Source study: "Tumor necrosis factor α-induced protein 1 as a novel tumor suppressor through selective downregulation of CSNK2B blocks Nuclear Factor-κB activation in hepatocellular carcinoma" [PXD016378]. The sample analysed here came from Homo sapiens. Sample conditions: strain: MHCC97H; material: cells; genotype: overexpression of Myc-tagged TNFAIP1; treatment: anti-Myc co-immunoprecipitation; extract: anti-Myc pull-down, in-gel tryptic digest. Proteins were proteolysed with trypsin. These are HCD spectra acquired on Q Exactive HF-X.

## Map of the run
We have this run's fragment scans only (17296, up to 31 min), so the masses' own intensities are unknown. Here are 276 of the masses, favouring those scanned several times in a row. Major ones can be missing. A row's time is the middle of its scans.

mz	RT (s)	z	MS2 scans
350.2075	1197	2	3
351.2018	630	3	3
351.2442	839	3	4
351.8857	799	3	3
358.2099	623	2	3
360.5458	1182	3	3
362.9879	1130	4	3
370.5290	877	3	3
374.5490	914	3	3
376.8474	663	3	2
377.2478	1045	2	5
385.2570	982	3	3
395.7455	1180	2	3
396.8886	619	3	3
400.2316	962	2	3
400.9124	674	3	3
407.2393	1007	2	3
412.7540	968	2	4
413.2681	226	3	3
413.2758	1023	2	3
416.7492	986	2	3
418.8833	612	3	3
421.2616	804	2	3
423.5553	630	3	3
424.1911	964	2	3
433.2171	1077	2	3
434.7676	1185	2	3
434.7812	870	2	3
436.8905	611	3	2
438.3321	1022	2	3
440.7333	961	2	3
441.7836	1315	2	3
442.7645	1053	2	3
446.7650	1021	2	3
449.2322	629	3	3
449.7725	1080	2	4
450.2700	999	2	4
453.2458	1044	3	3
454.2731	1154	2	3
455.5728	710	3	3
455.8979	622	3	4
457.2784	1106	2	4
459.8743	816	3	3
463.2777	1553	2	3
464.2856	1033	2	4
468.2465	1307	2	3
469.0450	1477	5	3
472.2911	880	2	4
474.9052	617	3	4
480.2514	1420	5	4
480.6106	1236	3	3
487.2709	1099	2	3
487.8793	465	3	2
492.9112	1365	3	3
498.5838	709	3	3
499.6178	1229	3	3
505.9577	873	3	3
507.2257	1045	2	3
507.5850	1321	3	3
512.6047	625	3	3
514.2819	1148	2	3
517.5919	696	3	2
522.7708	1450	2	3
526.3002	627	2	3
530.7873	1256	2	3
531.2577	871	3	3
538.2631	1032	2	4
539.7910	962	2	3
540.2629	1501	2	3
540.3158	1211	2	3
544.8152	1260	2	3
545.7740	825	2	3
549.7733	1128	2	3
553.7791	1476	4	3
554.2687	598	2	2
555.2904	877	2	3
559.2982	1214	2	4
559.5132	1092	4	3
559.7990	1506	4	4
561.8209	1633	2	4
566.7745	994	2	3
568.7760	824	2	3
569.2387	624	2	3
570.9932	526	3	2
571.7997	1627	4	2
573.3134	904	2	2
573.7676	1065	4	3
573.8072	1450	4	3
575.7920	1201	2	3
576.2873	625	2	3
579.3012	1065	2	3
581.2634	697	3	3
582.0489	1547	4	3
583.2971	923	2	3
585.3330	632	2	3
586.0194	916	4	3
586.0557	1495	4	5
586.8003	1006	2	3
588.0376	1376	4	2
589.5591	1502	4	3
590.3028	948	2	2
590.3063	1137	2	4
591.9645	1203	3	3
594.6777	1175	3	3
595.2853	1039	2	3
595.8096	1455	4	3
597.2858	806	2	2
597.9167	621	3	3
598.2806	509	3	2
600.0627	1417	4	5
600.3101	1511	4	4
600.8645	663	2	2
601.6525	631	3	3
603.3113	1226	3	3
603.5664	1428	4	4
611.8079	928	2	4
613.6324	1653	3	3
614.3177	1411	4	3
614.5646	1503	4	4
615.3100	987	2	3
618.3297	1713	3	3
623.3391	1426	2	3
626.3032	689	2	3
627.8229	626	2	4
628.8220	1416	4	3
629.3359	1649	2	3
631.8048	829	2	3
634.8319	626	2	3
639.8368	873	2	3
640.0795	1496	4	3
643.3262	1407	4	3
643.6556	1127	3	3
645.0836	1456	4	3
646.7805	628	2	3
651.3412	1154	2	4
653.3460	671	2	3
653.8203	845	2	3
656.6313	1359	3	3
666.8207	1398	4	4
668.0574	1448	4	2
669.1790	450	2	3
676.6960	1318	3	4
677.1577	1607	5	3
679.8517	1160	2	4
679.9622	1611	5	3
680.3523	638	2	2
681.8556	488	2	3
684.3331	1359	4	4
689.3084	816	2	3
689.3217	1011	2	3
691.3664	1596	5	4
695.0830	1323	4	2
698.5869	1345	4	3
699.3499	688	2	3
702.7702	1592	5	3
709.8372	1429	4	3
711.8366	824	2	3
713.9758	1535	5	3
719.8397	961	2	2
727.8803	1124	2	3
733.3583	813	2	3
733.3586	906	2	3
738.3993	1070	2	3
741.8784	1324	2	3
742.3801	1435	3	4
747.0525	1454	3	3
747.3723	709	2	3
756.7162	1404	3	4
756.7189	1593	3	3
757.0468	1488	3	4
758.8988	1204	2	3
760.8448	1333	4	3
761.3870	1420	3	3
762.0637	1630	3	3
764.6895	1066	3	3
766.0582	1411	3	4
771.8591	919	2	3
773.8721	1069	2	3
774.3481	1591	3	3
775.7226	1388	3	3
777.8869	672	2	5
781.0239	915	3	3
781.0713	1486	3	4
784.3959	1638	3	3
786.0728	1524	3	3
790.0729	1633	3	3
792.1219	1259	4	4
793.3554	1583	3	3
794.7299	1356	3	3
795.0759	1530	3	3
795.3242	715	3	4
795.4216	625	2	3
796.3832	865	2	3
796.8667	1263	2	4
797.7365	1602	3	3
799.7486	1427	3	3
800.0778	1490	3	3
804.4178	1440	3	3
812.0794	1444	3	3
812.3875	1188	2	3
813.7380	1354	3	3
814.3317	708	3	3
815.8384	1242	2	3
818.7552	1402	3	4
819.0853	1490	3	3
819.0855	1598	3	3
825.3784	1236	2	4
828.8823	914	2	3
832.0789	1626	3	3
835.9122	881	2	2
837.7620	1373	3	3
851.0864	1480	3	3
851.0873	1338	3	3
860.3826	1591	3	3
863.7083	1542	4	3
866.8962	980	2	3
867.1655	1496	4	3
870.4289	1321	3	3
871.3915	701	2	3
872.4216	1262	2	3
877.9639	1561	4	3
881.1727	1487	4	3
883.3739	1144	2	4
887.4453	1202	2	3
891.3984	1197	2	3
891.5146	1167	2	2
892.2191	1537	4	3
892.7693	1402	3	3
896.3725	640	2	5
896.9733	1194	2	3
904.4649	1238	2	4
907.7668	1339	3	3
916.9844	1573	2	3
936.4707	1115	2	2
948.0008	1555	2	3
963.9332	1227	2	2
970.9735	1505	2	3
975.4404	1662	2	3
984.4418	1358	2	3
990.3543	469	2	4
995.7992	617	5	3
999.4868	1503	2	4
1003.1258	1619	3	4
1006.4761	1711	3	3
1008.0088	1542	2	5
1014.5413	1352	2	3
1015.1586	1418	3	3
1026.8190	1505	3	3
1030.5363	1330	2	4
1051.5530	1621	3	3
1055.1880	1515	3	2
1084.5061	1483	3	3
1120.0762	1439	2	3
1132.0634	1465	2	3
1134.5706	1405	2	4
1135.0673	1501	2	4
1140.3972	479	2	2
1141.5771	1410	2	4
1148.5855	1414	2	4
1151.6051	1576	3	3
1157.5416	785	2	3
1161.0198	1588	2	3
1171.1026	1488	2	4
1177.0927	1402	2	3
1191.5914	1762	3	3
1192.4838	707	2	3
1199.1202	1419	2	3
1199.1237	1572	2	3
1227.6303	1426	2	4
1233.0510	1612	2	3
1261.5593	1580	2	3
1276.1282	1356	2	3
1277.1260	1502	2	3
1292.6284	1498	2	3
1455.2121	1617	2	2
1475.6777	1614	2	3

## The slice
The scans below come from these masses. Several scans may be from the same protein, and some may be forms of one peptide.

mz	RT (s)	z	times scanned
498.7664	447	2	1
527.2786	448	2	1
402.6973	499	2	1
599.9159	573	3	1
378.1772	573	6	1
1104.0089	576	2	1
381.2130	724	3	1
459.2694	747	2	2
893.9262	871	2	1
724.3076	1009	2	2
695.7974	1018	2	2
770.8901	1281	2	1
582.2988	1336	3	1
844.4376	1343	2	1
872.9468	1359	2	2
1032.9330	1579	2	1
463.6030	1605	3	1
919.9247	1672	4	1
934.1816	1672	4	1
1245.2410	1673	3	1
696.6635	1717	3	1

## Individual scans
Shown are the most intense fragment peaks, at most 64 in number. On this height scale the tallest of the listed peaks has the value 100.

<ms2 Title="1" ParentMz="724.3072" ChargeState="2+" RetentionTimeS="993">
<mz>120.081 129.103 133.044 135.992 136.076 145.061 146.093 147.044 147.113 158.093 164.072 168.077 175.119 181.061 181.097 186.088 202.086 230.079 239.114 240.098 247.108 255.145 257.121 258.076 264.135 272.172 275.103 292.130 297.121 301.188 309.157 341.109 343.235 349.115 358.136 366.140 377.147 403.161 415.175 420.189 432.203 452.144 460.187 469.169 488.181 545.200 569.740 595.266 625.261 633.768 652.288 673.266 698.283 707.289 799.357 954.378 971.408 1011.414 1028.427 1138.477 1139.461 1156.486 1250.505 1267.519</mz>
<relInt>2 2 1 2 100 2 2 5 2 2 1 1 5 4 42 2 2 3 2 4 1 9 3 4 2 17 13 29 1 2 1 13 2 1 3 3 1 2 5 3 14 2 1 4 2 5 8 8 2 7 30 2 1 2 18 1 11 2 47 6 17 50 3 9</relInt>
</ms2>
Annotated peaks: 175.119 is y1 +R | 272.172 is y2 +P | 432.203 is y3 +C[Carbamidomethyl] | 595.266 is y4 +Y | 652.288 is y5 +G | 799.357 is y6 +F | 971.408 is y7 +D[Carbamidomethyl] | 1028.427 is y8 +G | 1156.486 is y9 +Q | 292.130 is b2 +YQ | 420.189 is b3 +Q | 158.093 is y1-NH3 | 255.145 is y2-NH3 | 415.175 is y3-NH3 | 954.378 is y7-NH3 | 1138.477 is y9-H2O | 1139.461 is y9-NH3 | 569.740 is y9-H2O^2+ | 1267.519 is y10-NH3 | 633.768 is y10-H2O^2+ | 275.103 is b2-NH3 | 403.161 is b3-NH3 | 460.187 is b4-NH3 | 264.135 is a2 | 186.088 is internal QG | 230.079 is internal GD[Carbamidomethyl] | 358.136 is internal QGD[Carbamidomethyl] | 377.147 is internal GD[Carbamidomethyl]F | 120.081 is immonium F | 133.044 is immonium C(cam) | 136.076 is immonium Y
Potential peptides:
1. YQQGD[Carbamidomethyl]FGYC[Carbamidomethyl]PR	strong, 90%

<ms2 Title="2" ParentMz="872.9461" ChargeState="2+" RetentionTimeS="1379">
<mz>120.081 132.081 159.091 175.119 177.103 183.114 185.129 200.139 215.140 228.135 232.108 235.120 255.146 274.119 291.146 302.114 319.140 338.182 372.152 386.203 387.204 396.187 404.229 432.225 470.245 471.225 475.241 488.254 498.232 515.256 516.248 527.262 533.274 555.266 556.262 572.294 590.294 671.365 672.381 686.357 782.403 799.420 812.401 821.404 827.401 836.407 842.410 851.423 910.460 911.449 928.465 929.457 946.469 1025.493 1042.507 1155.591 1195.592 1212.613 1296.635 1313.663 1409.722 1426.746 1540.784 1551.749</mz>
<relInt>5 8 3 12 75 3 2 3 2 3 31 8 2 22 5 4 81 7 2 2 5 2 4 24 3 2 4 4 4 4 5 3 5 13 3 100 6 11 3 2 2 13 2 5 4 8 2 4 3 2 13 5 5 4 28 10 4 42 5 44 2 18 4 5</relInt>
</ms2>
Annotated peaks: 175.119 is y1 +R | 338.182 is y2 +Y | 475.241 is y3 +H | 572.294 is y4 +P | 671.365 is y5 +V | 799.420 is y6 +Q | 928.465 is y7 +E | 1042.507 is y8 +N | 1155.591 is y9 +L | 1212.613 is y10 +G | 1313.663 is y11 +T | 1426.746 is y12 +L | 1540.784 is y13 +N | 319.140 is b2 +[Carbamidomethyl]-FN | 432.225 is b3 +L | 533.274 is b4 +T | 590.294 is b5 +G | 946.469 is b8 +LNE | 555.266 is y4-NH3 | 782.403 is y6-NH3 | 910.460 is y7-H2O | 1195.592 is y10-NH3 | 1296.635 is y11-NH3 | 1409.722 is y12-NH3 | 302.114 is b2-NH3 | 516.248 is b4-NH3 | 686.357 is b6-NH3 | 177.103 is a1 | 291.146 is a2 | 404.229 is a3 | 200.139 is internal NL-CO | 215.140 is internal LT | 228.135 is internal NL | 235.120 is internal PH | 372.152 is internal NEQ | 386.203 is internal NLTG | 120.081 is immonium F
Potential peptides:
1. [Carbamidomethyl]-FNLTGLNEQVPHYR	strong, 85%

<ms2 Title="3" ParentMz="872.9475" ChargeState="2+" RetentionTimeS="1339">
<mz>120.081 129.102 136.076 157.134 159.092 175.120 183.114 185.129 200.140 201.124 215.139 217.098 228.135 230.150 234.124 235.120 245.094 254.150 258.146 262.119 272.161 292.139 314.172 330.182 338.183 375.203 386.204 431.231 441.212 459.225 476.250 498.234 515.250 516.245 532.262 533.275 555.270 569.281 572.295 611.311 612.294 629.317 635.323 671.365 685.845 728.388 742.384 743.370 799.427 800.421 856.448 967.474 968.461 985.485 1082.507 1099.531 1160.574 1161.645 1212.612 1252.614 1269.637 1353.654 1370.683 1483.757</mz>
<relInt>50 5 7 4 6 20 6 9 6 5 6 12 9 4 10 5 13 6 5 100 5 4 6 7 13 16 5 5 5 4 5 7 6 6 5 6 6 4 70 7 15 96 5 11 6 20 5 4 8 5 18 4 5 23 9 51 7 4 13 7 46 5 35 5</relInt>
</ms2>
Annotated peaks: 175.120 is y1 +R | 338.183 is y2 +Y | 532.262 is y3 +H[Carbamidomethyl] | 629.317 is y4 +P | 728.388 is y5 +V | 856.448 is y6 +Q | 985.485 is y7 +E | 1099.531 is y8 +N | 1212.612 is y9 +L | 1269.637 is y10 +G | 635.323 is y10^2+ | 1370.683 is y11 +T | 685.845 is y11^2+ | 1483.757 is y12 +L | 742.384 is y12^2+ | 262.119 is b2 +FN | 375.203 is b3 +L | 476.250 is b4 +T | 533.275 is b5 +G | 612.294 is y4-NH3 | 967.474 is y7-H2O | 968.461 is y7-NH3 | 1082.507 is y8-NH3 | 1252.614 is y10-NH3 | 1353.654 is y11-NH3 | 245.094 is b2-NH3 | 459.225 is b4-NH3 | 516.245 is b5-NH3 | 743.370 is b7-NH3 | 234.124 is a2 | 200.140 is internal NL-CO | 215.139 is internal LT | 228.135 is internal NL | 254.150 is internal LTG-H2O | 272.161 is internal LTG | 292.139 is internal PH[Carbamidomethyl] | 386.204 is internal NLTG | 120.081 is immonium F | 136.076 is immonium Y
Potential peptides:
1. FNLTGLNEQVPH[Carbamidomethyl]YR	moderate, 75%

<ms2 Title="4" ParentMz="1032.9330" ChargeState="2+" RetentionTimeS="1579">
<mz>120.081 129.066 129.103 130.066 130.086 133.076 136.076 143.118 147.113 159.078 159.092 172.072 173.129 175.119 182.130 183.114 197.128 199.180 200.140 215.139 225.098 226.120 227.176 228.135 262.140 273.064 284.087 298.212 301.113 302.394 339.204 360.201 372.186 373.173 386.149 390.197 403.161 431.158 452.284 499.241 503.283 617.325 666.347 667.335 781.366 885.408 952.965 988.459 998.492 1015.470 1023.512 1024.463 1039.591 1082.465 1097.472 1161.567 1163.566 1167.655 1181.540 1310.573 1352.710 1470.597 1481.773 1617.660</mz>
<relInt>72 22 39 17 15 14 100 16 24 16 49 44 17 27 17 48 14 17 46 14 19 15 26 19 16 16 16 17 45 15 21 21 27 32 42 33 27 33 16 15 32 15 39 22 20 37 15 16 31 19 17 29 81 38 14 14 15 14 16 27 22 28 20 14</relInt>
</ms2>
Annotated peaks: 147.113 is y1 +K | 262.140 is y2 +D | 390.197 is y3 +Q | 503.283 is y4 +I | 666.347 is y5 +Y | 781.366 is y6 +D | 1082.465 is y8 +D[Carbamidomethyl]E | 1181.540 is y9 +V | 1310.573 is y10 +E | 1470.597 is y11 +C[Carbamidomethyl] | 1617.660 is y12 +F | 172.072 is b2 +GN | 301.113 is b3 +E | 129.103 is y1-H2O | 130.086 is y1-NH3 | 372.186 is y3-H2O | 373.173 is y3-NH3 | 284.087 is b3-NH3 | 431.158 is b4-NH3 | 120.081 is immonium F | 136.076 is immonium Y
Potential peptides:
1. GNEFFC[Carbamidomethyl]EVD[Carbamidomethyl]EDYIQDK	weak, 45%
2. GNEFFC[Carbamidomethyl]EVDE[Carbamidomethyl]DYIQDK	very weak, 25%
Positional isomers that this scan does not fully resolve.

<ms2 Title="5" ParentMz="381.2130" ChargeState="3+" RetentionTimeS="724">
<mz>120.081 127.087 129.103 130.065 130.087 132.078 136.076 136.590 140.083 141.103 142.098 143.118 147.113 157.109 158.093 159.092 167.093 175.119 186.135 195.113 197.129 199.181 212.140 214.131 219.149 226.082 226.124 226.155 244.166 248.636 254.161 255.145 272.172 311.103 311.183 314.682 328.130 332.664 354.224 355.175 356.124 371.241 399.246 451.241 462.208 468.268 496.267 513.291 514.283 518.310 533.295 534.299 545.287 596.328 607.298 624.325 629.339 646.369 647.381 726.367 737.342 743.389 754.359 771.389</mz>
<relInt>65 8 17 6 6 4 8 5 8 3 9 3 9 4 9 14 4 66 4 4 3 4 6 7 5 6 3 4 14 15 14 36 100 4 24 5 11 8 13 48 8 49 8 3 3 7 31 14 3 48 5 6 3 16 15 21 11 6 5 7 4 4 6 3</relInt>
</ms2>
Annotated peaks: 175.119 is y1 +R | 272.172 is y2 +P | 136.590 is y2^2+ | 371.241 is y3 +V | 518.310 is y4 +F | 646.369 is y5 +Q | 214.131 is b1 +[Carbamidomethyl]-R | 311.183 is b2 +P | 496.267 is b4 +AN | 248.636 is b4^2+ | 624.325 is b5 +Q | 771.389 is b6 +F | 157.109 is y1-H2O | 158.093 is y1-NH3 | 254.161 is y2-H2O | 255.145 is y2-NH3 | 629.339 is y5-NH3 | 743.389 is y6-NH3 | 607.298 is b5-NH3 | 754.359 is b6-NH3 | 186.135 is a1 | 354.224 is a3 | 468.268 is a4 | 596.328 is a5 | 197.129 is internal VP | 120.081 is immonium F
Potential peptides:
1. [Carbamidomethyl]-RPANQFVPR	moderate, 80%

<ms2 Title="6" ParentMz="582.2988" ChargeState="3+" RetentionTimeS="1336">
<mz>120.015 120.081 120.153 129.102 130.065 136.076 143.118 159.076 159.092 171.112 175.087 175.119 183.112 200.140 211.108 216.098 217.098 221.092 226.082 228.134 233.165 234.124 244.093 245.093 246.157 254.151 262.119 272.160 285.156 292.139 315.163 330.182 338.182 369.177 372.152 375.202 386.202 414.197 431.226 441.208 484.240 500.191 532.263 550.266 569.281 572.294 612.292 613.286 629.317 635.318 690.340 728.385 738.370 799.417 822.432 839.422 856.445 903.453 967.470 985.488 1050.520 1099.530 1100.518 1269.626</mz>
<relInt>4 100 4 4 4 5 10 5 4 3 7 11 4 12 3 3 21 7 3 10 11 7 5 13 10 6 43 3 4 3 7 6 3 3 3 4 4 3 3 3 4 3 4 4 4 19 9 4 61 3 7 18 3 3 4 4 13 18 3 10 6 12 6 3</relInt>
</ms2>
Annotated peaks: 175.119 is y1 +R | 338.182 is y2 +Y | 532.263 is y3 +H[Carbamidomethyl] | 629.317 is y4 +P | 315.163 is y4^2+ | 728.385 is y5 +V | 856.445 is y6 +Q | 985.488 is y7 +E | 1099.530 is y8 +N | 550.266 is y8^2+ | 1269.626 is y10 +GL | 635.318 is y10^2+ | 799.417 is y13^2+ +NLT | 262.119 is b2 +FN | 375.202 is b3 +L | 612.292 is y4-NH3 | 839.422 is y6-NH3 | 967.470 is y7-H2O | 484.240 is y7-H2O^2+ | 245.093 is b2-NH3 | 234.124 is a2 | 143.118 is internal GL-CO | 159.076 is internal TG | 171.112 is internal GL | 200.140 is internal NL-CO | 216.098 is internal NE-CO | 226.082 is internal NE-H2O | 228.134 is internal NL | 244.093 is internal NE | 254.151 is internal LTG-H2O | 272.160 is internal LTG | 285.156 is internal GLN | 292.139 is internal PH[Carbamidomethyl] | 372.152 is internal NEQ | 386.202 is internal NLTG | 414.197 is internal GLNE | 120.081 is immonium F | 136.076 is immonium Y
Potential peptides:
1. FNLTGLNEQVPH[Carbamidomethyl]YR	strong, 90%

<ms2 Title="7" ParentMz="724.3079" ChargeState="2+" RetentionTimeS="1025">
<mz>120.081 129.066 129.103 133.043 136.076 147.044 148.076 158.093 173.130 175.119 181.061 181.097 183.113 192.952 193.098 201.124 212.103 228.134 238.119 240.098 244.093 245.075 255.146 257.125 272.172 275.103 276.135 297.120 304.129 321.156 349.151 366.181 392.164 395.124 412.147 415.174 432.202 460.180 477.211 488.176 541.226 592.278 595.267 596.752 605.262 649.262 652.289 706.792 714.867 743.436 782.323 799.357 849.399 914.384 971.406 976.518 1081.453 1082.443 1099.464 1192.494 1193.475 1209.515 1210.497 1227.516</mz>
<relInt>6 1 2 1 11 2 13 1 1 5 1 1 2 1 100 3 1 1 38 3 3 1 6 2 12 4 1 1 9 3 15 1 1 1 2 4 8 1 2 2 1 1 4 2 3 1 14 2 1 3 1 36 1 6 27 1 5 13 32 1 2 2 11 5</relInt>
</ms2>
The same precursor as scan 1. A modification may sit on another residue here, which would move the fragments between the two sites. The peaks in common include that scan's y1, y2, y3, y4, y5 and y6.
Annotated peaks: 175.119 is y1 +R | 272.172 is y2 +P | 432.202 is y3 +C[Carbamidomethyl] | 595.267 is y4 +Y | 652.289 is y5 +G | 799.357 is y6 +F | 914.384 is y7 +D | 971.406 is y8 +G | 1099.464 is y9 +Q | 1227.516 is y10 +Q | 349.151 is b2 +[Carbamidomethyl]-YQ | 477.211 is b3 +Q | 649.262 is b5 +GD | 158.093 is y1-NH3 | 255.146 is y2-NH3 | 415.174 is y3-NH3 | 782.323 is y6-NH3 | 1081.453 is y9-H2O | 1082.443 is y9-NH3 | 541.226 is y9-H2O^2+ | 1209.515 is y10-H2O | 1210.497 is y10-NH3 | 605.262 is y10-H2O^2+ | 460.180 is b3-NH3 | 193.098 is a1 | 321.156 is a2 | 257.125 is internal QQ | 120.081 is immonium F | 133.043 is immonium C(cam) | 136.076 is immonium Y
Potential peptides:
1. [Carbamidomethyl]-YQQGDFGYC[Carbamidomethyl]PR	strong, 85%

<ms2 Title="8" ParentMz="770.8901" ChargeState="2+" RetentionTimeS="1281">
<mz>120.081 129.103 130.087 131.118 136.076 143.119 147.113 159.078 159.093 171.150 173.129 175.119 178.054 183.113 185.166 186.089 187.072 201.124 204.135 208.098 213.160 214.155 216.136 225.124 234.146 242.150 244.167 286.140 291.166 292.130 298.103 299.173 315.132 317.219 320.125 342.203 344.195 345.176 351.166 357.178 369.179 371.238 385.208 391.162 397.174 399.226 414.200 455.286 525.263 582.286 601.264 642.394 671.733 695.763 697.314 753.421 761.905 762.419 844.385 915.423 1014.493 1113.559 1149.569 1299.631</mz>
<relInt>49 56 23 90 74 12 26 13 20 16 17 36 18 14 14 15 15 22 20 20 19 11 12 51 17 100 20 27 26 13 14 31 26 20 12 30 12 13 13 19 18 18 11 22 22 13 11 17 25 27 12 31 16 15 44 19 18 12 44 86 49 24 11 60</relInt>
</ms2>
Annotated peaks: 147.113 is y1 +K | 234.146 is y2 +S | 525.263 is y4 +YQ | 697.314 is y5 +D[Carbamidomethyl] | 844.385 is y6 +F | 915.423 is y7 +A | 1014.493 is y8 +V | 1113.559 is y9 +V | 1299.631 is y11 +GE | 242.150 is b2 +LQ | 299.173 is b3 +G | 129.103 is y1-H2O | 130.087 is y1-NH3 | 216.136 is y2-H2O | 344.195 is y3-H2O | 345.176 is y3-NH3 | 225.124 is b2-NH3 | 214.155 is a2 | 159.078 is internal GE-CO | 186.089 is internal QG | 187.072 is internal GE | 286.140 is internal GEV | 292.130 is internal YQ | 315.132 is internal QGE | 320.125 is internal FD[Carbamidomethyl] | 385.208 is internal GEVV | 391.162 is internal AFD[Carbamidomethyl] | 399.226 is internal EVVA | 414.200 is internal QGEV | 120.081 is immonium F | 136.076 is immonium Y
Potential peptides:
1. LQGEVVAFD[Carbamidomethyl]YQSK	moderate, 70%

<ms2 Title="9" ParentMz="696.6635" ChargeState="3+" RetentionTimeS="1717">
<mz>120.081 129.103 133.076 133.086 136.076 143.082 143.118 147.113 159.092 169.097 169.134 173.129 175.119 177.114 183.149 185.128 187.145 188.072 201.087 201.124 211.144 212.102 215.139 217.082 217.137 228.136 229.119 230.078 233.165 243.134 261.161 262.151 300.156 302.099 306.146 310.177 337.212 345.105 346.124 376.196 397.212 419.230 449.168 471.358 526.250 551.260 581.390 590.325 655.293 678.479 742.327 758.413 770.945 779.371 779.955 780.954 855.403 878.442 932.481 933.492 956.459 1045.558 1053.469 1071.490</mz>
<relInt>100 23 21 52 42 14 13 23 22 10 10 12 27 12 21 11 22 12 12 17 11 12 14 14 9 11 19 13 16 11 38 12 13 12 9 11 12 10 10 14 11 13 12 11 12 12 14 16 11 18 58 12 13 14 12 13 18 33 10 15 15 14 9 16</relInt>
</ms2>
Annotated peaks: 147.113 is y1 +K | 310.177 is y2 +Y | 397.212 is y3 +S | 526.250 is y4 +E | 655.293 is y5 +E | 742.327 is y6 +S | 855.403 is y7 +L | 956.459 is y8 +T | 1071.490 is y9 +D | 143.082 is b2 +AA | 129.103 is y1-H2O | 1053.469 is y9-H2O | 262.151 is a3 | 300.156 is internal DAI | 302.099 is internal DDA | 346.124 is internal SEE | 449.168 is internal AFDD | 120.081 is immonium F | 136.076 is immonium Y
Potential peptides:
1. AAFDDAIAELDTLSEESYK	very strong, 99%

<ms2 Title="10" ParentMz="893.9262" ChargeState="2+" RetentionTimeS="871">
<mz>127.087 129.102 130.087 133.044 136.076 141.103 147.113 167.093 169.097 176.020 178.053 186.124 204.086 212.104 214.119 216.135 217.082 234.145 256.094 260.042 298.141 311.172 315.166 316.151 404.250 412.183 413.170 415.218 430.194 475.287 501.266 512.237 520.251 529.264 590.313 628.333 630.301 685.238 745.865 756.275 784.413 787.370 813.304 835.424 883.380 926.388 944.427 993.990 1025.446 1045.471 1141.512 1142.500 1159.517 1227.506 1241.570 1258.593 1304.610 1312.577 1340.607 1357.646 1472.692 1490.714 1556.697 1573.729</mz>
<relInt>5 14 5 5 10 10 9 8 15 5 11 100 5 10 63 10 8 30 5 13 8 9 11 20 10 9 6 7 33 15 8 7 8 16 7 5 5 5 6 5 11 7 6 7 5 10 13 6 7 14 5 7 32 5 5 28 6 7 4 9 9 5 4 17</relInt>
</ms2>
Annotated peaks: 147.113 is y1 +K | 234.145 is y2 +S | 404.250 is y4 +GI | 475.287 is y5 +A | 590.313 is y6 +D | 944.427 is y8 +C[Carbamidomethyl]H[Carbamidomethyl] | 1045.471 is y9 +T | 1159.517 is y10 +N | 1258.593 is y11 +V | 1357.646 is y12 +V | 1472.692 is y13 +D | 1573.729 is y14 +T | 787.370 is y14^2+ | 214.119 is b2 +NV | 315.166 is b3 +T | 430.194 is b4 +D | 529.264 is b5 +V | 628.333 is b6 +V | 1312.577 is b11 | 129.102 is y1-H2O | 130.087 is y1-NH3 | 216.135 is y2-H2O | 1141.512 is y10-H2O | 1142.500 is y10-NH3 | 1241.570 is y11-NH3 | 1556.697 is y14-NH3 | 298.141 is b3-NH3 | 412.183 is b4-H2O | 413.170 is b4-NH3 | 512.237 is b5-NH3 | 186.124 is a2 | 501.266 is a5 | 217.082 is internal TD | 316.151 is internal VTD | 415.218 is internal VTDV | 133.044 is immonium C(cam)
Potential peptides:
1. NVTDVVNTC[Carbamidomethyl]H[Carbamidomethyl]DAGISK	strong, 85%

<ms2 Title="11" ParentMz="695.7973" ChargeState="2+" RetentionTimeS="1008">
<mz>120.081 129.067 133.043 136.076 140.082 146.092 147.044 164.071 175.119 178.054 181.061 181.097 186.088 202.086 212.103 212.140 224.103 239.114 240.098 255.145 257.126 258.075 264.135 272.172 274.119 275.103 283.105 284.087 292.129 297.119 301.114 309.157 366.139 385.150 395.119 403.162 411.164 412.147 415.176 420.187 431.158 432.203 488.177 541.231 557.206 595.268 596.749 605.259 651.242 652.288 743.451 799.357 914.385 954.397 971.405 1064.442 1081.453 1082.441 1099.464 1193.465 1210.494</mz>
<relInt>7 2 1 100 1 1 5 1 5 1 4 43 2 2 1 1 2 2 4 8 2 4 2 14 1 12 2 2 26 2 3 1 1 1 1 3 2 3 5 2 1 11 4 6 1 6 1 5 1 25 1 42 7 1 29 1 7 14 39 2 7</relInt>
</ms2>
Compared with scan 1, this peptide measures about 57.02 Da lighter. Shared peaks include that scan's b2, b3, y1, y2, y3, y4, y5 and y6. Moved by the same mass: that scan's y7 to 914.385, y8 to 971.405, y9 to 1099.464.
Annotated peaks: 175.119 is y1 +R | 272.172 is y2 +P | 432.203 is y3 +C[Carbamidomethyl] | 595.268 is y4 +Y | 652.288 is y5 +G | 799.357 is y6 +F | 914.385 is y7 +D | 971.405 is y8 +G | 1099.464 is y9 +Q | 292.129 is b2 +YQ | 420.187 is b3 +Q | 255.145 is y2-NH3 | 415.176 is y3-NH3 | 1081.453 is y9-H2O | 1082.441 is y9-NH3 | 541.231 is y9-H2O^2+ | 1210.494 is y10-NH3 | 605.259 is y10-H2O^2+ | 274.119 is b2-H2O | 275.103 is b2-NH3 | 403.162 is b3-NH3 | 264.135 is a2 | 186.088 is internal QG | 257.126 is internal QQ | 301.114 is internal QGD | 120.081 is immonium F | 133.043 is immonium C(cam) | 136.076 is immonium Y
Potential peptides:
1. YQQGDFGYC[Carbamidomethyl]PR	very strong, 99%

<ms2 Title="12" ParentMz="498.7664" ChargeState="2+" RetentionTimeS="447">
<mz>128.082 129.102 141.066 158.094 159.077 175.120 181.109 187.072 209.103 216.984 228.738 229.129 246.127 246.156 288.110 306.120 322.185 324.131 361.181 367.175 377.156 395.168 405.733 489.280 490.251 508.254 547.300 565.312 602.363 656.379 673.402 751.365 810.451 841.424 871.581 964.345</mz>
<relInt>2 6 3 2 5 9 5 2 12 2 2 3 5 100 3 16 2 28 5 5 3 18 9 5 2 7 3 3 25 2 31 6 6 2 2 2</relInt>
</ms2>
Annotated peaks: 175.120 is y1 +R | 246.156 is y2 +A | 361.181 is y3 +D | 489.280 is y4 +K | 602.363 is y5 +L | 673.402 is y6 +A | 810.451 is y7 +H | 405.733 is y7^2+ | 187.072 is b2 +GE | 324.131 is b3 +H | 395.168 is b4 +A | 508.254 is b5 +L | 751.365 is b7 +KD | 158.094 is y1-NH3 | 229.129 is y2-NH3 | 656.379 is y6-NH3 | 306.120 is b3-H2O | 377.156 is b4-H2O | 159.077 is a2 | 367.175 is a4 | 490.251 is precursor-NH3^2+ | 181.109 is internal HA-CO | 209.103 is internal HA
Potential peptides:
1. GEHALKDAR	very strong, 99%

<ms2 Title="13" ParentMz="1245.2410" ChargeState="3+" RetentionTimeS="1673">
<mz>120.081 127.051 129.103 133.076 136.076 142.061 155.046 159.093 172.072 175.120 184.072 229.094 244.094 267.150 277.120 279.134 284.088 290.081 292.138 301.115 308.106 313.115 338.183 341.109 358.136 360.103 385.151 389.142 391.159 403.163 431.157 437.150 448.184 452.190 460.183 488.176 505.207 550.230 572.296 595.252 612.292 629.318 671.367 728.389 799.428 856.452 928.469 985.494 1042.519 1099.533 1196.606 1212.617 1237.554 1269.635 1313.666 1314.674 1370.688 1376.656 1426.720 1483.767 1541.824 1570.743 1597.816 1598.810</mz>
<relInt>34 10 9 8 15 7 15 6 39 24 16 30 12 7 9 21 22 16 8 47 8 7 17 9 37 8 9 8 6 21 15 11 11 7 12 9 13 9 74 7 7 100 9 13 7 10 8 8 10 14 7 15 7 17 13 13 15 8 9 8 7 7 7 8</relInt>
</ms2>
Relative to scan 6, the neutral mass is about 1988.83 Da heavier. Shared peaks include scan 6's y1, y2, y4, y5, y6, y7, y8 and y10.
Annotated peaks: 175.120 is y1 +R | 338.183 is y2 +Y | 629.318 is y4 +PH[Carbamidomethyl] | 728.389 is y5 +V | 856.452 is y6 +Q | 985.494 is y7 +E | 1099.533 is y8 +N | 1212.617 is y9 +L | 1269.635 is y10 +G | 1370.688 is y11 +T | 1483.767 is y12 +L | 1597.816 is y13 +N | 1196.606 is y19^2+ | 172.072 is b2 +GN | 301.115 is b3 +E | 448.184 is b4 +F | 595.252 is b5 +F | 612.292 is y4-NH3 | 928.469 is y15-NH3^2+ | 155.046 is b2-NH3 | 284.088 is b3-NH3 | 431.157 is b4-NH3 | 244.094 is internal NE | 277.120 is internal EF | 290.081 is internal C[Carbamidomethyl]E | 308.106 is internal FC[Carbamidomethyl] | 360.103 is internal DED | 437.150 is internal FC[Carbamidomethyl]E | 120.081 is immonium F | 136.076 is immonium Y | 1598.810 is y13 isotope
Potential peptides:
1. GNEFFC[Carbamidomethyl]EVDEDYIQDKFNLTGLNEQVPH[Carbamidomethyl]YR	moderate, 70%

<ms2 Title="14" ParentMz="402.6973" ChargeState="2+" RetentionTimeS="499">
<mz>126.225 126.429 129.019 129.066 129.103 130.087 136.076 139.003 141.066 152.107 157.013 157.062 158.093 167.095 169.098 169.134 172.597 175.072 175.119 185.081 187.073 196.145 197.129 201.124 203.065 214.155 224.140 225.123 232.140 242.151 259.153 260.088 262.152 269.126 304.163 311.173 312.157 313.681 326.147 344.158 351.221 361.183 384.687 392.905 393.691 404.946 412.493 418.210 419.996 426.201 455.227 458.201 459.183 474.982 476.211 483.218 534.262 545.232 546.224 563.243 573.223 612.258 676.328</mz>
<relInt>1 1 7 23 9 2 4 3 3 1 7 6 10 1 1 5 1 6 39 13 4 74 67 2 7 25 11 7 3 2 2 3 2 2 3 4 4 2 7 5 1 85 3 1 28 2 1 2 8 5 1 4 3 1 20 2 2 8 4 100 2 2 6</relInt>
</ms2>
Annotated peaks: 175.119 is y1 +R | 304.163 is y2 +E | 361.183 is y3 +G | 476.211 is y4 +D | 563.243 is y5 +S | 676.328 is y6 +I | 242.151 is b2 +QI | 158.093 is y1-NH3 | 344.158 is y3-NH3 | 458.201 is y4-H2O | 459.183 is y4-NH3 | 545.232 is y5-H2O | 224.140 is b2-H2O | 225.123 is b2-NH3 | 311.173 is b3-H2O | 312.157 is b3-NH3 | 426.201 is b4-H2O | 483.218 is b5-H2O | 612.258 is b6-H2O | 214.155 is a2 | 393.691 is precursor-H2O^2+ | 175.072 is internal SD-CO | 187.073 is internal GE | 201.124 is internal IS | 203.065 is internal SD | 260.088 is internal SDG
Potential peptides:
1. QISDGER	very strong, 99%

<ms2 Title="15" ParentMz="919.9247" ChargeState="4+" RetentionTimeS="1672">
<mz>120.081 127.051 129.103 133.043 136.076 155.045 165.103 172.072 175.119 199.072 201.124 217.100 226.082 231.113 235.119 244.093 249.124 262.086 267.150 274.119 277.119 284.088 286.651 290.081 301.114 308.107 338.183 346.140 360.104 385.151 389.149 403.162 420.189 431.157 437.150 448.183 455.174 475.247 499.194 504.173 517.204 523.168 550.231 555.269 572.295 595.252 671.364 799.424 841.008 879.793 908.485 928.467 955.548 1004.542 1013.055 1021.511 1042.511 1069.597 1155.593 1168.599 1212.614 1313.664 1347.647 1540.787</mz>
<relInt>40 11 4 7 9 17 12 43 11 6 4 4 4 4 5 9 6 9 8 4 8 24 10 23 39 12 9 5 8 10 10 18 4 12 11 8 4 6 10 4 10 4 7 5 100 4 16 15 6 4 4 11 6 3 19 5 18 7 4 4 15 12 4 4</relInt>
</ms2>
Relative to scan 2, this peptide measures about 1931.79 Da heavier. Shared peaks include that scan's y5, y6, y7, y8, y9, y10, y11 and y13.
Annotated peaks: 175.119 is y1 +R | 338.183 is y2 +Y | 475.247 is y3 +H | 572.295 is y4 +P | 286.651 is y4^2+ | 671.364 is y5 +V | 799.424 is y6 +Q | 928.467 is y7 +E | 1042.511 is y8 +N | 1155.593 is y9 +L | 1212.614 is y10 +G | 1313.664 is y11 +T | 1540.787 is y13 +NL | 908.485 is y15^2+ +KF | 1347.647 is y22^2+ | 172.072 is b2 +GN | 301.114 is b3 +E | 448.183 is b4 +F | 595.252 is b5 +F | 555.269 is y4-NH3 | 1021.511 is y17-NH3^2+ | 155.045 is b2-NH3 | 284.088 is b3-NH3 | 431.157 is b4-NH3 | 420.189 is a4 | 226.082 is internal NE-H2O | 235.119 is internal PH | 244.093 is internal NE | 249.124 is internal EF-CO | 262.086 is internal C[Carbamidomethyl]E-CO | 277.119 is internal EF | 290.081 is internal C[Carbamidomethyl]E | 308.107 is internal FC[Carbamidomethyl] | 360.104 is internal DED | 389.149 is internal C[Carbamidomethyl]EV | 437.150 is internal FC[Carbamidomethyl]E | 455.174 is internal FFC[Carbamidomethyl] | 504.173 is internal C[Carbamidomethyl]EVD | 523.168 is internal DEDY | 120.081 is immonium F | 133.043 is immonium C(cam) | 136.076 is immonium Y
Potential peptides:
1. GNEFFC[Carbamidomethyl]EVDEDYIQDKFNLTGLNEQVPHYR	very strong, 99%

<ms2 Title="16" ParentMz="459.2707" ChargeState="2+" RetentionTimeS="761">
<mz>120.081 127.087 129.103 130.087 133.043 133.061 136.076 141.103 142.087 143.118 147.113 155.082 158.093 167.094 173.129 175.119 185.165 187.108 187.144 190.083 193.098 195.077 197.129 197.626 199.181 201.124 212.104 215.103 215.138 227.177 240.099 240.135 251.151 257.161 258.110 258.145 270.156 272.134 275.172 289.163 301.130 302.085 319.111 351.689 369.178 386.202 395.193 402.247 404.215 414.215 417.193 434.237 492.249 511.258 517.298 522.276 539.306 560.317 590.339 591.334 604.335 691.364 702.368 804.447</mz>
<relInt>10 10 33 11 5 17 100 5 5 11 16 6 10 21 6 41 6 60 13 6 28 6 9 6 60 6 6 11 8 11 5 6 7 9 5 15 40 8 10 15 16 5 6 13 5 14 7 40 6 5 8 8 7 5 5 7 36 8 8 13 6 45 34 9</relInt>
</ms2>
Annotated peaks: 147.113 is y1 +K | 275.172 is y2 +Q | 404.215 is y3 +E | 517.298 is y4 +I | 604.335 is y5 +S | 691.364 is y6 +S | 804.447 is y7 +I | 227.177 is b2 +II | 129.103 is y1-H2O | 130.087 is y1-NH3 | 257.161 is y2-H2O | 258.145 is y2-NH3 | 386.202 is y3-H2O | 199.181 is a2
Potential peptides:
1. IISSIEQK	very strong, 99%

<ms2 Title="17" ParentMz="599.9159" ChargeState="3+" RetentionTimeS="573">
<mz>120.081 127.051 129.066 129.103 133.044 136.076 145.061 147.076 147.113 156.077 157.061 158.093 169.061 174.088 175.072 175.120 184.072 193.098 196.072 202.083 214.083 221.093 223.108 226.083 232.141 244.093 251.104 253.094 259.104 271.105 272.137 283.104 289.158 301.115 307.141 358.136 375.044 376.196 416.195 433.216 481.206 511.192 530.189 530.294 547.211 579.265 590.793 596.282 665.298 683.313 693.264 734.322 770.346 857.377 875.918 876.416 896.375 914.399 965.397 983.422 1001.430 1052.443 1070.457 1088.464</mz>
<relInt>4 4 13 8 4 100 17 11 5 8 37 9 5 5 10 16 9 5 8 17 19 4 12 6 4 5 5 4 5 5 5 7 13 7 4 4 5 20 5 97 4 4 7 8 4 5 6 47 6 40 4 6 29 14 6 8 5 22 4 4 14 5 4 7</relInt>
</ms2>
Annotated peaks: 175.120 is y1 +R | 232.141 is y2 +G | 376.196 is y4 +SG | 433.216 is y5 +G | 596.282 is y6 +Y | 683.313 is y7 +S | 770.346 is y8 +S | 857.377 is y9 +S | 914.399 is y10 +G | 1001.430 is y11 +S | 1088.464 is y12 +S | 202.083 is b2 +[Carbamidomethyl]-GS | 547.211 is b7 | 158.093 is y1-NH3 | 272.137 is y3-NH3 | 416.195 is y5-NH3 | 665.298 is y7-H2O | 983.422 is y11-H2O | 1070.457 is y12-H2O | 184.072 is b2-H2O | 271.105 is b3-H2O | 358.136 is b4-H2O | 174.088 is a2 | 127.051 is internal SG-H2O | 145.061 is internal SG | 147.076 is internal SS-CO | 157.061 is internal SS-H2O | 175.072 is internal SS | 193.098 is internal GY-CO | 221.093 is internal GY | 223.108 is internal YS-CO | 251.104 is internal YS | 259.104 is internal SGGG | 136.076 is immonium Y
Potential peptides:
1. [Carbamidomethyl]-GSSSGGGYSSGSSSYGSGGR	weak, 60%

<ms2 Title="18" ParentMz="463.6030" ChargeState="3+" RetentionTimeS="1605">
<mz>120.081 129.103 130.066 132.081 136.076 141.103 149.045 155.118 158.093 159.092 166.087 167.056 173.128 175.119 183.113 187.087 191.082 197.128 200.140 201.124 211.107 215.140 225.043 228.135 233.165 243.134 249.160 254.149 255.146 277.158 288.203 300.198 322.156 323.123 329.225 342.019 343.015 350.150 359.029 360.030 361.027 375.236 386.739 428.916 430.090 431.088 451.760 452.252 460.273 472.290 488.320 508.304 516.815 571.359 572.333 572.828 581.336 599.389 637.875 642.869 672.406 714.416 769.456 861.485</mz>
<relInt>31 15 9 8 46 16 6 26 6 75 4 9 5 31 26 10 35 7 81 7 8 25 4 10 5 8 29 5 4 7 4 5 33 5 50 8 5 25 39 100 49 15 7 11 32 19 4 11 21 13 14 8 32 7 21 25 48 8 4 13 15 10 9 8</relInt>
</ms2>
Annotated peaks: 175.119 is y1 +R | 288.203 is y2 +L | 329.225 is y5^2+ +K[Carbamidomethyl]LA | 386.739 is y6^2+ +D | 460.273 is y7^2+ +F | 516.815 is y8^2+ +L | 581.336 is y9^2+ +E | 637.875 is y10^2+ +I | 228.135 is b2 +NI | 158.093 is y1-NH3 | 451.760 is y7-NH3^2+ | 508.304 is y8-NH3^2+ | 572.333 is y9-H2O^2+ | 572.828 is y9-NH3^2+ | 211.107 is b2-NH3 | 452.252 is b4-H2O | 200.140 is a2 | 120.081 is immonium F
Potential peptides:
1. NIELFDK[Carbamidomethyl]LALR	weak, 45%
2. NIELFD[Carbamidomethyl]KLALR	very weak, 25%
Positional isomers that this scan does not fully resolve.

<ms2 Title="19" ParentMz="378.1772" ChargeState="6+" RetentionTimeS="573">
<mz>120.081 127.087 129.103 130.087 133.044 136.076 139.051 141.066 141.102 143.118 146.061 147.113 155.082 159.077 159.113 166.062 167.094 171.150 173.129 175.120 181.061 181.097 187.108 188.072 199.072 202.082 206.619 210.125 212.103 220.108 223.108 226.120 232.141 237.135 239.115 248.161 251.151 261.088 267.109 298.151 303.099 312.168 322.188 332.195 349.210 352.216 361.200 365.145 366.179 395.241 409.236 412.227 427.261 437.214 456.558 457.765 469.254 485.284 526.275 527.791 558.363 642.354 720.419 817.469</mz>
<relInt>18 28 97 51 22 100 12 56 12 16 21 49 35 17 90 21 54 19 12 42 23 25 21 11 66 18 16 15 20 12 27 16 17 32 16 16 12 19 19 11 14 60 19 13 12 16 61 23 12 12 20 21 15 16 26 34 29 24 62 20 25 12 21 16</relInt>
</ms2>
Annotated peaks: 147.113 is y1 +K | 248.161 is y2 +T | 349.210 is y3 +T | 312.168 is y5^2+ +HH | 456.558 is y11^3+ | 202.082 is b2 +NS | 365.145 is b3 +Y | 129.103 is y1-H2O | 130.087 is y1-NH3 | 366.179 is internal VHE | 437.214 is internal HEGL | 133.044 is immonium C(cam) | 136.076 is immonium Y
Potential peptides:
1. NSYSC[Carbamidomethyl]SVVHEGLH[Carbamidomethyl]NHHTTK	very weak, 10%
2. NSYSC[Carbamidomethyl]SVVH[Carbamidomethyl]EGLHNHHTTK	very weak, 10%
3. NSYSC[Carbamidomethyl]SVVHEGLHNH[Carbamidomethyl]HTTK	very weak, 10%
4. NSYSC[Carbamidomethyl]SVVHEGLHNHH[Carbamidomethyl]TTK	very weak, 10%
Positional isomers that this scan does not fully resolve.

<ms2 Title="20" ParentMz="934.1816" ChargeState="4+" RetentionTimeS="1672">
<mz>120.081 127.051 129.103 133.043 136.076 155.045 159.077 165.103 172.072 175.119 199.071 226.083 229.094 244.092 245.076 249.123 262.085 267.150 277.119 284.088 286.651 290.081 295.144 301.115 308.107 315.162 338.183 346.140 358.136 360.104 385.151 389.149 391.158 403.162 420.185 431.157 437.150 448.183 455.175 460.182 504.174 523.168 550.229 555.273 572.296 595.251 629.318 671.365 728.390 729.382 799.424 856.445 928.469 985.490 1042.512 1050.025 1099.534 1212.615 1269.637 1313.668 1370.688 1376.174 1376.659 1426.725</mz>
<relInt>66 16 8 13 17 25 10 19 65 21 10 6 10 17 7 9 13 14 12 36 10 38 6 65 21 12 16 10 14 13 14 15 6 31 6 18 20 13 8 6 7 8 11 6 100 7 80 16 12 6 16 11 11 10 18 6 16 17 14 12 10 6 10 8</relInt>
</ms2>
Annotated peaks: 175.119 is y1 +R | 338.183 is y2 +Y | 572.296 is y4 +PH | 286.651 is y4^2+ | 671.365 is y5 +V | 799.424 is y6 +Q | 267.150 is y6^3+ | 985.490 is y7 +E[Carbamidomethyl] | 1099.534 is y8 +N | 1212.615 is y9 +L | 1269.637 is y10 +G | 1370.688 is y11 +T | 172.072 is b2 +GN | 301.115 is b3 +E | 448.183 is b4 +F | 595.251 is b5 +F | 555.273 is y4-NH3 | 928.469 is y15-NH3^2+ | 1050.025 is y17-NH3^2+ | 155.045 is b2-NH3 | 284.088 is b3-NH3 | 431.157 is b4-NH3 | 159.077 is internal TG | 226.083 is internal NE-H2O | 244.092 is internal NE | 245.076 is internal DE | 249.123 is internal EF-CO | 262.085 is internal C[Carbamidomethyl]E-CO | 277.119 is internal EF | 290.081 is internal C[Carbamidomethyl]E | 295.144 is internal FF | 308.107 is internal FC[Carbamidomethyl] | 360.104 is internal DED | 389.149 is internal C[Carbamidomethyl]EV | 437.150 is internal FC[Carbamidomethyl]E | 455.175 is internal FFC[Carbamidomethyl] | 504.174 is internal C[Carbamidomethyl]EVD | 523.168 is internal DEDY | 120.081 is immonium F | 133.043 is immonium C(cam) | 136.076 is immonium Y
Potential peptides:
1. GNEFFC[Carbamidomethyl]EVDEDYIQDKFNLTGLNE[Carbamidomethyl]QVPHYR	very weak, 25%
2. GNEFFC[Carbamidomethyl]EVDEDYIQDKFNLTGLNEQVPH[Carbamidomethyl]YR	very weak, 20%
3. GNEFFC[Carbamidomethyl]EVDEDYIQD[Carbamidomethyl]KFNLTGLNEQVPHYR	very weak, 5%
4. GNEFFC[Carbamidomethyl]EVD[Carbamidomethyl]EDYIQDKFNLTGLNEQVPHYR	very weak, 5%
Positional isomers that this scan does not fully resolve.

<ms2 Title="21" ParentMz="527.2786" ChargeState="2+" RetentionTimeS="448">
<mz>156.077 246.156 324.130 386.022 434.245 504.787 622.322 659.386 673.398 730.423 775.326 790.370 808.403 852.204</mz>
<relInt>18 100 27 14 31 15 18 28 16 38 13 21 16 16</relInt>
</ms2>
Compared with scan 12, this peptide measures about 57.02 Da heavier. Recurring here: scan 12's b3 and y2. Shifted by that mass, divided by the ion's charge: that scan's b7 to 808.403, y5 to 659.386, y6 to 730.423, y7^2+ to 434.245.
Annotated peaks: 246.156 is y2 +AR | 659.386 is y5 +LKD[Carbamidomethyl] | 730.423 is y6 +A | 434.245 is y7^2+ +H | 324.130 is b3 +GEH | 808.403 is b7
Potential peptides:
1. GEHALKD[Carbamidomethyl]AR	weak, 50%
2. GEHALK[Carbamidomethyl]DAR	very weak, 20%
Positional isomers that this scan does not fully resolve.

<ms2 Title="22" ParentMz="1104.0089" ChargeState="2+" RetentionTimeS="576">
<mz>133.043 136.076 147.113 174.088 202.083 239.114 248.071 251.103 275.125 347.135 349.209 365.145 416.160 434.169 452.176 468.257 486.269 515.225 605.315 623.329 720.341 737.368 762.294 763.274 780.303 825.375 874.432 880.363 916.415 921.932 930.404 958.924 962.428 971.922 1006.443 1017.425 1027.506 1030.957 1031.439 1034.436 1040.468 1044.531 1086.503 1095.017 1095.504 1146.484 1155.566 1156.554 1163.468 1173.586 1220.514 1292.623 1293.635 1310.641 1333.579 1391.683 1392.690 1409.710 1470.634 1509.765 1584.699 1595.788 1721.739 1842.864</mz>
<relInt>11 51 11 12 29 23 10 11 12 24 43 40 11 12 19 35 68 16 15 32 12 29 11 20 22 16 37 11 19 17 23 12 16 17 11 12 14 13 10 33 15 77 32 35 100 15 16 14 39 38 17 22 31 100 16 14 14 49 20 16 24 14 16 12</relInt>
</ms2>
Annotated peaks: 147.113 is y1 +K | 349.209 is y3 +TT | 486.269 is y4 +H | 623.329 is y5 +H | 737.368 is y6 +N | 874.432 is y7 +H | 1044.531 is y9 +GL | 1173.586 is y10 +E | 1310.641 is y11 +H | 1409.710 is y12 +V | 1595.788 is y14 +SV | 1842.864 is y16 +SC[Carbamidomethyl] | 921.932 is y16^2+ | 202.083 is b2 +NS | 365.145 is b3 +Y | 452.176 is b4 +S | 1034.436 is b9 | 1163.468 is b10 +E | 1220.514 is b11 +G | 1333.579 is b12 +L | 1470.634 is b13 +H | 1584.699 is b14 +N | 1721.739 is b15 +H | 1030.957 is b18^2+ +HTT | 468.257 is y4-H2O | 605.315 is y5-H2O | 720.341 is y6-NH3 | 1027.506 is y9-NH3 | 1155.566 is y10-H2O | 1156.554 is y10-NH3 | 1292.623 is y11-H2O | 1391.683 is y12-H2O | 1392.690 is y12-NH3 | 347.135 is b3-H2O | 434.169 is b4-H2O | 780.303 is b7-H2O | 880.363 is b8-NH3 | 1017.425 is b9-NH3 | 971.922 is b17-NH3^2+ | 174.088 is a2 | 1006.443 is a9 | 1095.017 is precursor-H2O^2+ | 1095.504 is precursor-NH3^2+ | 239.114 is internal HT | 248.071 is internal SC[Carbamidomethyl] | 251.103 is internal SY | 275.125 is internal HH | 133.043 is immonium C(cam) | 136.076 is immonium Y | 1293.635 is y11-H2O isotope
Potential peptides:
1. NSYSC[Carbamidomethyl]SVVHEGLHNHHTTK	very strong, 99%

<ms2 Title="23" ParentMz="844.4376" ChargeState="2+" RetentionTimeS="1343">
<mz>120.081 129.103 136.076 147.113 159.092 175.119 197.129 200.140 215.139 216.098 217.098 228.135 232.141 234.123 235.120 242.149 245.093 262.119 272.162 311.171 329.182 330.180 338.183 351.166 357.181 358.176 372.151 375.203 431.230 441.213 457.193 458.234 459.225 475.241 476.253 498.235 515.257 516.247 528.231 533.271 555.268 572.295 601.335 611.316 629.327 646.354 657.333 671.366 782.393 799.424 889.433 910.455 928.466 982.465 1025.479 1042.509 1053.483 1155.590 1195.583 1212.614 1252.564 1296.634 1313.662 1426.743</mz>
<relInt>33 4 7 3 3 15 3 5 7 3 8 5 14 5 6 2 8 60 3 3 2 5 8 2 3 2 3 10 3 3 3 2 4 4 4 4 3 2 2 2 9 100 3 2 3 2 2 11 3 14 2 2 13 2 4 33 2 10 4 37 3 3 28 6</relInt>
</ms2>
Against scan 6, the neutral mass is about 57.01 Da lighter. The peaks in common include scan 6's b2, b3, y1 and y2. Shifted by that mass: scan 6's y3 to 475.241, y4 to 572.295, y5 to 671.366, y6 to 799.424, y7 to 928.466.
Annotated peaks: 175.119 is y1 +R | 338.183 is y2 +Y | 475.241 is y3 +H | 572.295 is y4 +P | 671.366 is y5 +V | 799.424 is y6 +Q | 928.466 is y7 +E | 1042.509 is y8 +N | 1155.590 is y9 +L | 1212.614 is y10 +G | 1313.662 is y11 +T | 657.333 is y11^2+ | 1426.743 is y12 +L | 262.119 is b2 +FN | 375.203 is b3 +L | 476.253 is b4 +T | 533.271 is b5 +G | 646.354 is b6 +L | 889.433 is b8 +NE | 555.268 is y4-NH3 | 782.393 is y6-NH3 | 910.455 is y7-H2O | 1025.479 is y8-NH3 | 1195.583 is y10-NH3 | 1296.634 is y11-NH3 | 245.093 is b2-NH3 | 358.176 is b3-NH3 | 459.225 is b4-NH3 | 515.257 is b5-H2O | 516.247 is b5-NH3 | 629.327 is b6-NH3 | 234.123 is a2 | 197.129 is internal VP | 200.140 is internal NL-CO | 215.139 is internal LT | 228.135 is internal NL | 235.120 is internal PH | 272.162 is internal LTG | 311.171 is internal NLT-H2O | 329.182 is internal NLT | 372.151 is internal NEQ | 120.081 is immonium F | 136.076 is immonium Y
Potential peptides:
1. FNLTGLNEQVPHYR	very strong, 99%

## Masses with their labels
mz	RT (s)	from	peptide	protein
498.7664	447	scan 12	GEHALKDAR	KRT2 (or a close relative), a contaminant
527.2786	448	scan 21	GEHALKD[Carbamidomethyl]AR (uncertain)	KRT2 (or a close relative), a contaminant, if the peptide is right
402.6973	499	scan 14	QISDGER	BAG2
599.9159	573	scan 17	[Carbamidomethyl]-GSSSGGGYSSGSSSYGSGGR (uncertain)	KRT2 (or a close relative), a contaminant, if the peptide is right
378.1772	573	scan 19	NSYSC[Carbamidomethyl]SVVHEGLH[Carbamidomethyl]NHHTTK (only a guess)	-
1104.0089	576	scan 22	NSYSC[Carbamidomethyl]SVVHEGLHNHHTTK	-
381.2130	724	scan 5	[Carbamidomethyl]-RPANQFVPR (uncertain)	CSNK2B, if the peptide is right
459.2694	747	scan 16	IISSIEQK	YWHAE
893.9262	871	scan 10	NVTDVVNTC[Carbamidomethyl]H[Carbamidomethyl]DAGISK	RTCB
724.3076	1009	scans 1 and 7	YQQGD[Carbamidomethyl]FGYC[Carbamidomethyl]PR	CSNK2B
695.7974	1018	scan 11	YQQGDFGYC[Carbamidomethyl]PR	CSNK2B
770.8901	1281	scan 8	LQGEVVAFD[Carbamidomethyl]YQSK (uncertain)	LSM12, if the peptide is right
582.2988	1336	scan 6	FNLTGLNEQVPH[Carbamidomethyl]YR	CSNK2B
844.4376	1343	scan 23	FNLTGLNEQVPHYR	CSNK2B
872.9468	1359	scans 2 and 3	[Carbamidomethyl]-FNLTGLNEQVPHYR	CSNK2B
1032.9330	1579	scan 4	GNEFFC[Carbamidomethyl]EVD[Carbamidomethyl]EDYIQDK (only a guess)	CSNK2B, if the peptide is right
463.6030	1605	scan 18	NIELFDK[Carbamidomethyl]LALR (only a guess)	KCTD13, if the peptide is right
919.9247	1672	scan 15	GNEFFC[Carbamidomethyl]EVDEDYIQDKFNLTGLNEQVPHYR	CSNK2B
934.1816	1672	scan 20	GNEFFC[Carbamidomethyl]EVDEDYIQDKFNLTGLNE[Carbamidomethyl]QVPHYR (only a guess)	CSNK2B, if the peptide is right
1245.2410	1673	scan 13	GNEFFC[Carbamidomethyl]EVDEDYIQDKFNLTGLNEQVPH[Carbamidomethyl]YR (uncertain)	CSNK2B, if the peptide is right
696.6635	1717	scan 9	AAFDDAIAELDTLSEESYK	YWHAE

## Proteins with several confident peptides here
- Scans 1, 2, 6, 7, 11, 15 and 23: 3 peptides of Casein kinase II subunit beta (CSNK2B, P67870). These scans cover residues 18-47 and 101-111 of its 215 residues. Scans 3, 4, 5, 13 and 20 may belong here too.
- Scans 9 and 16: 2 peptides of 14-3-3 protein epsilon (YWHAE, P62258). These scans cover residues 62-69 and 197-215 of its 255 residues.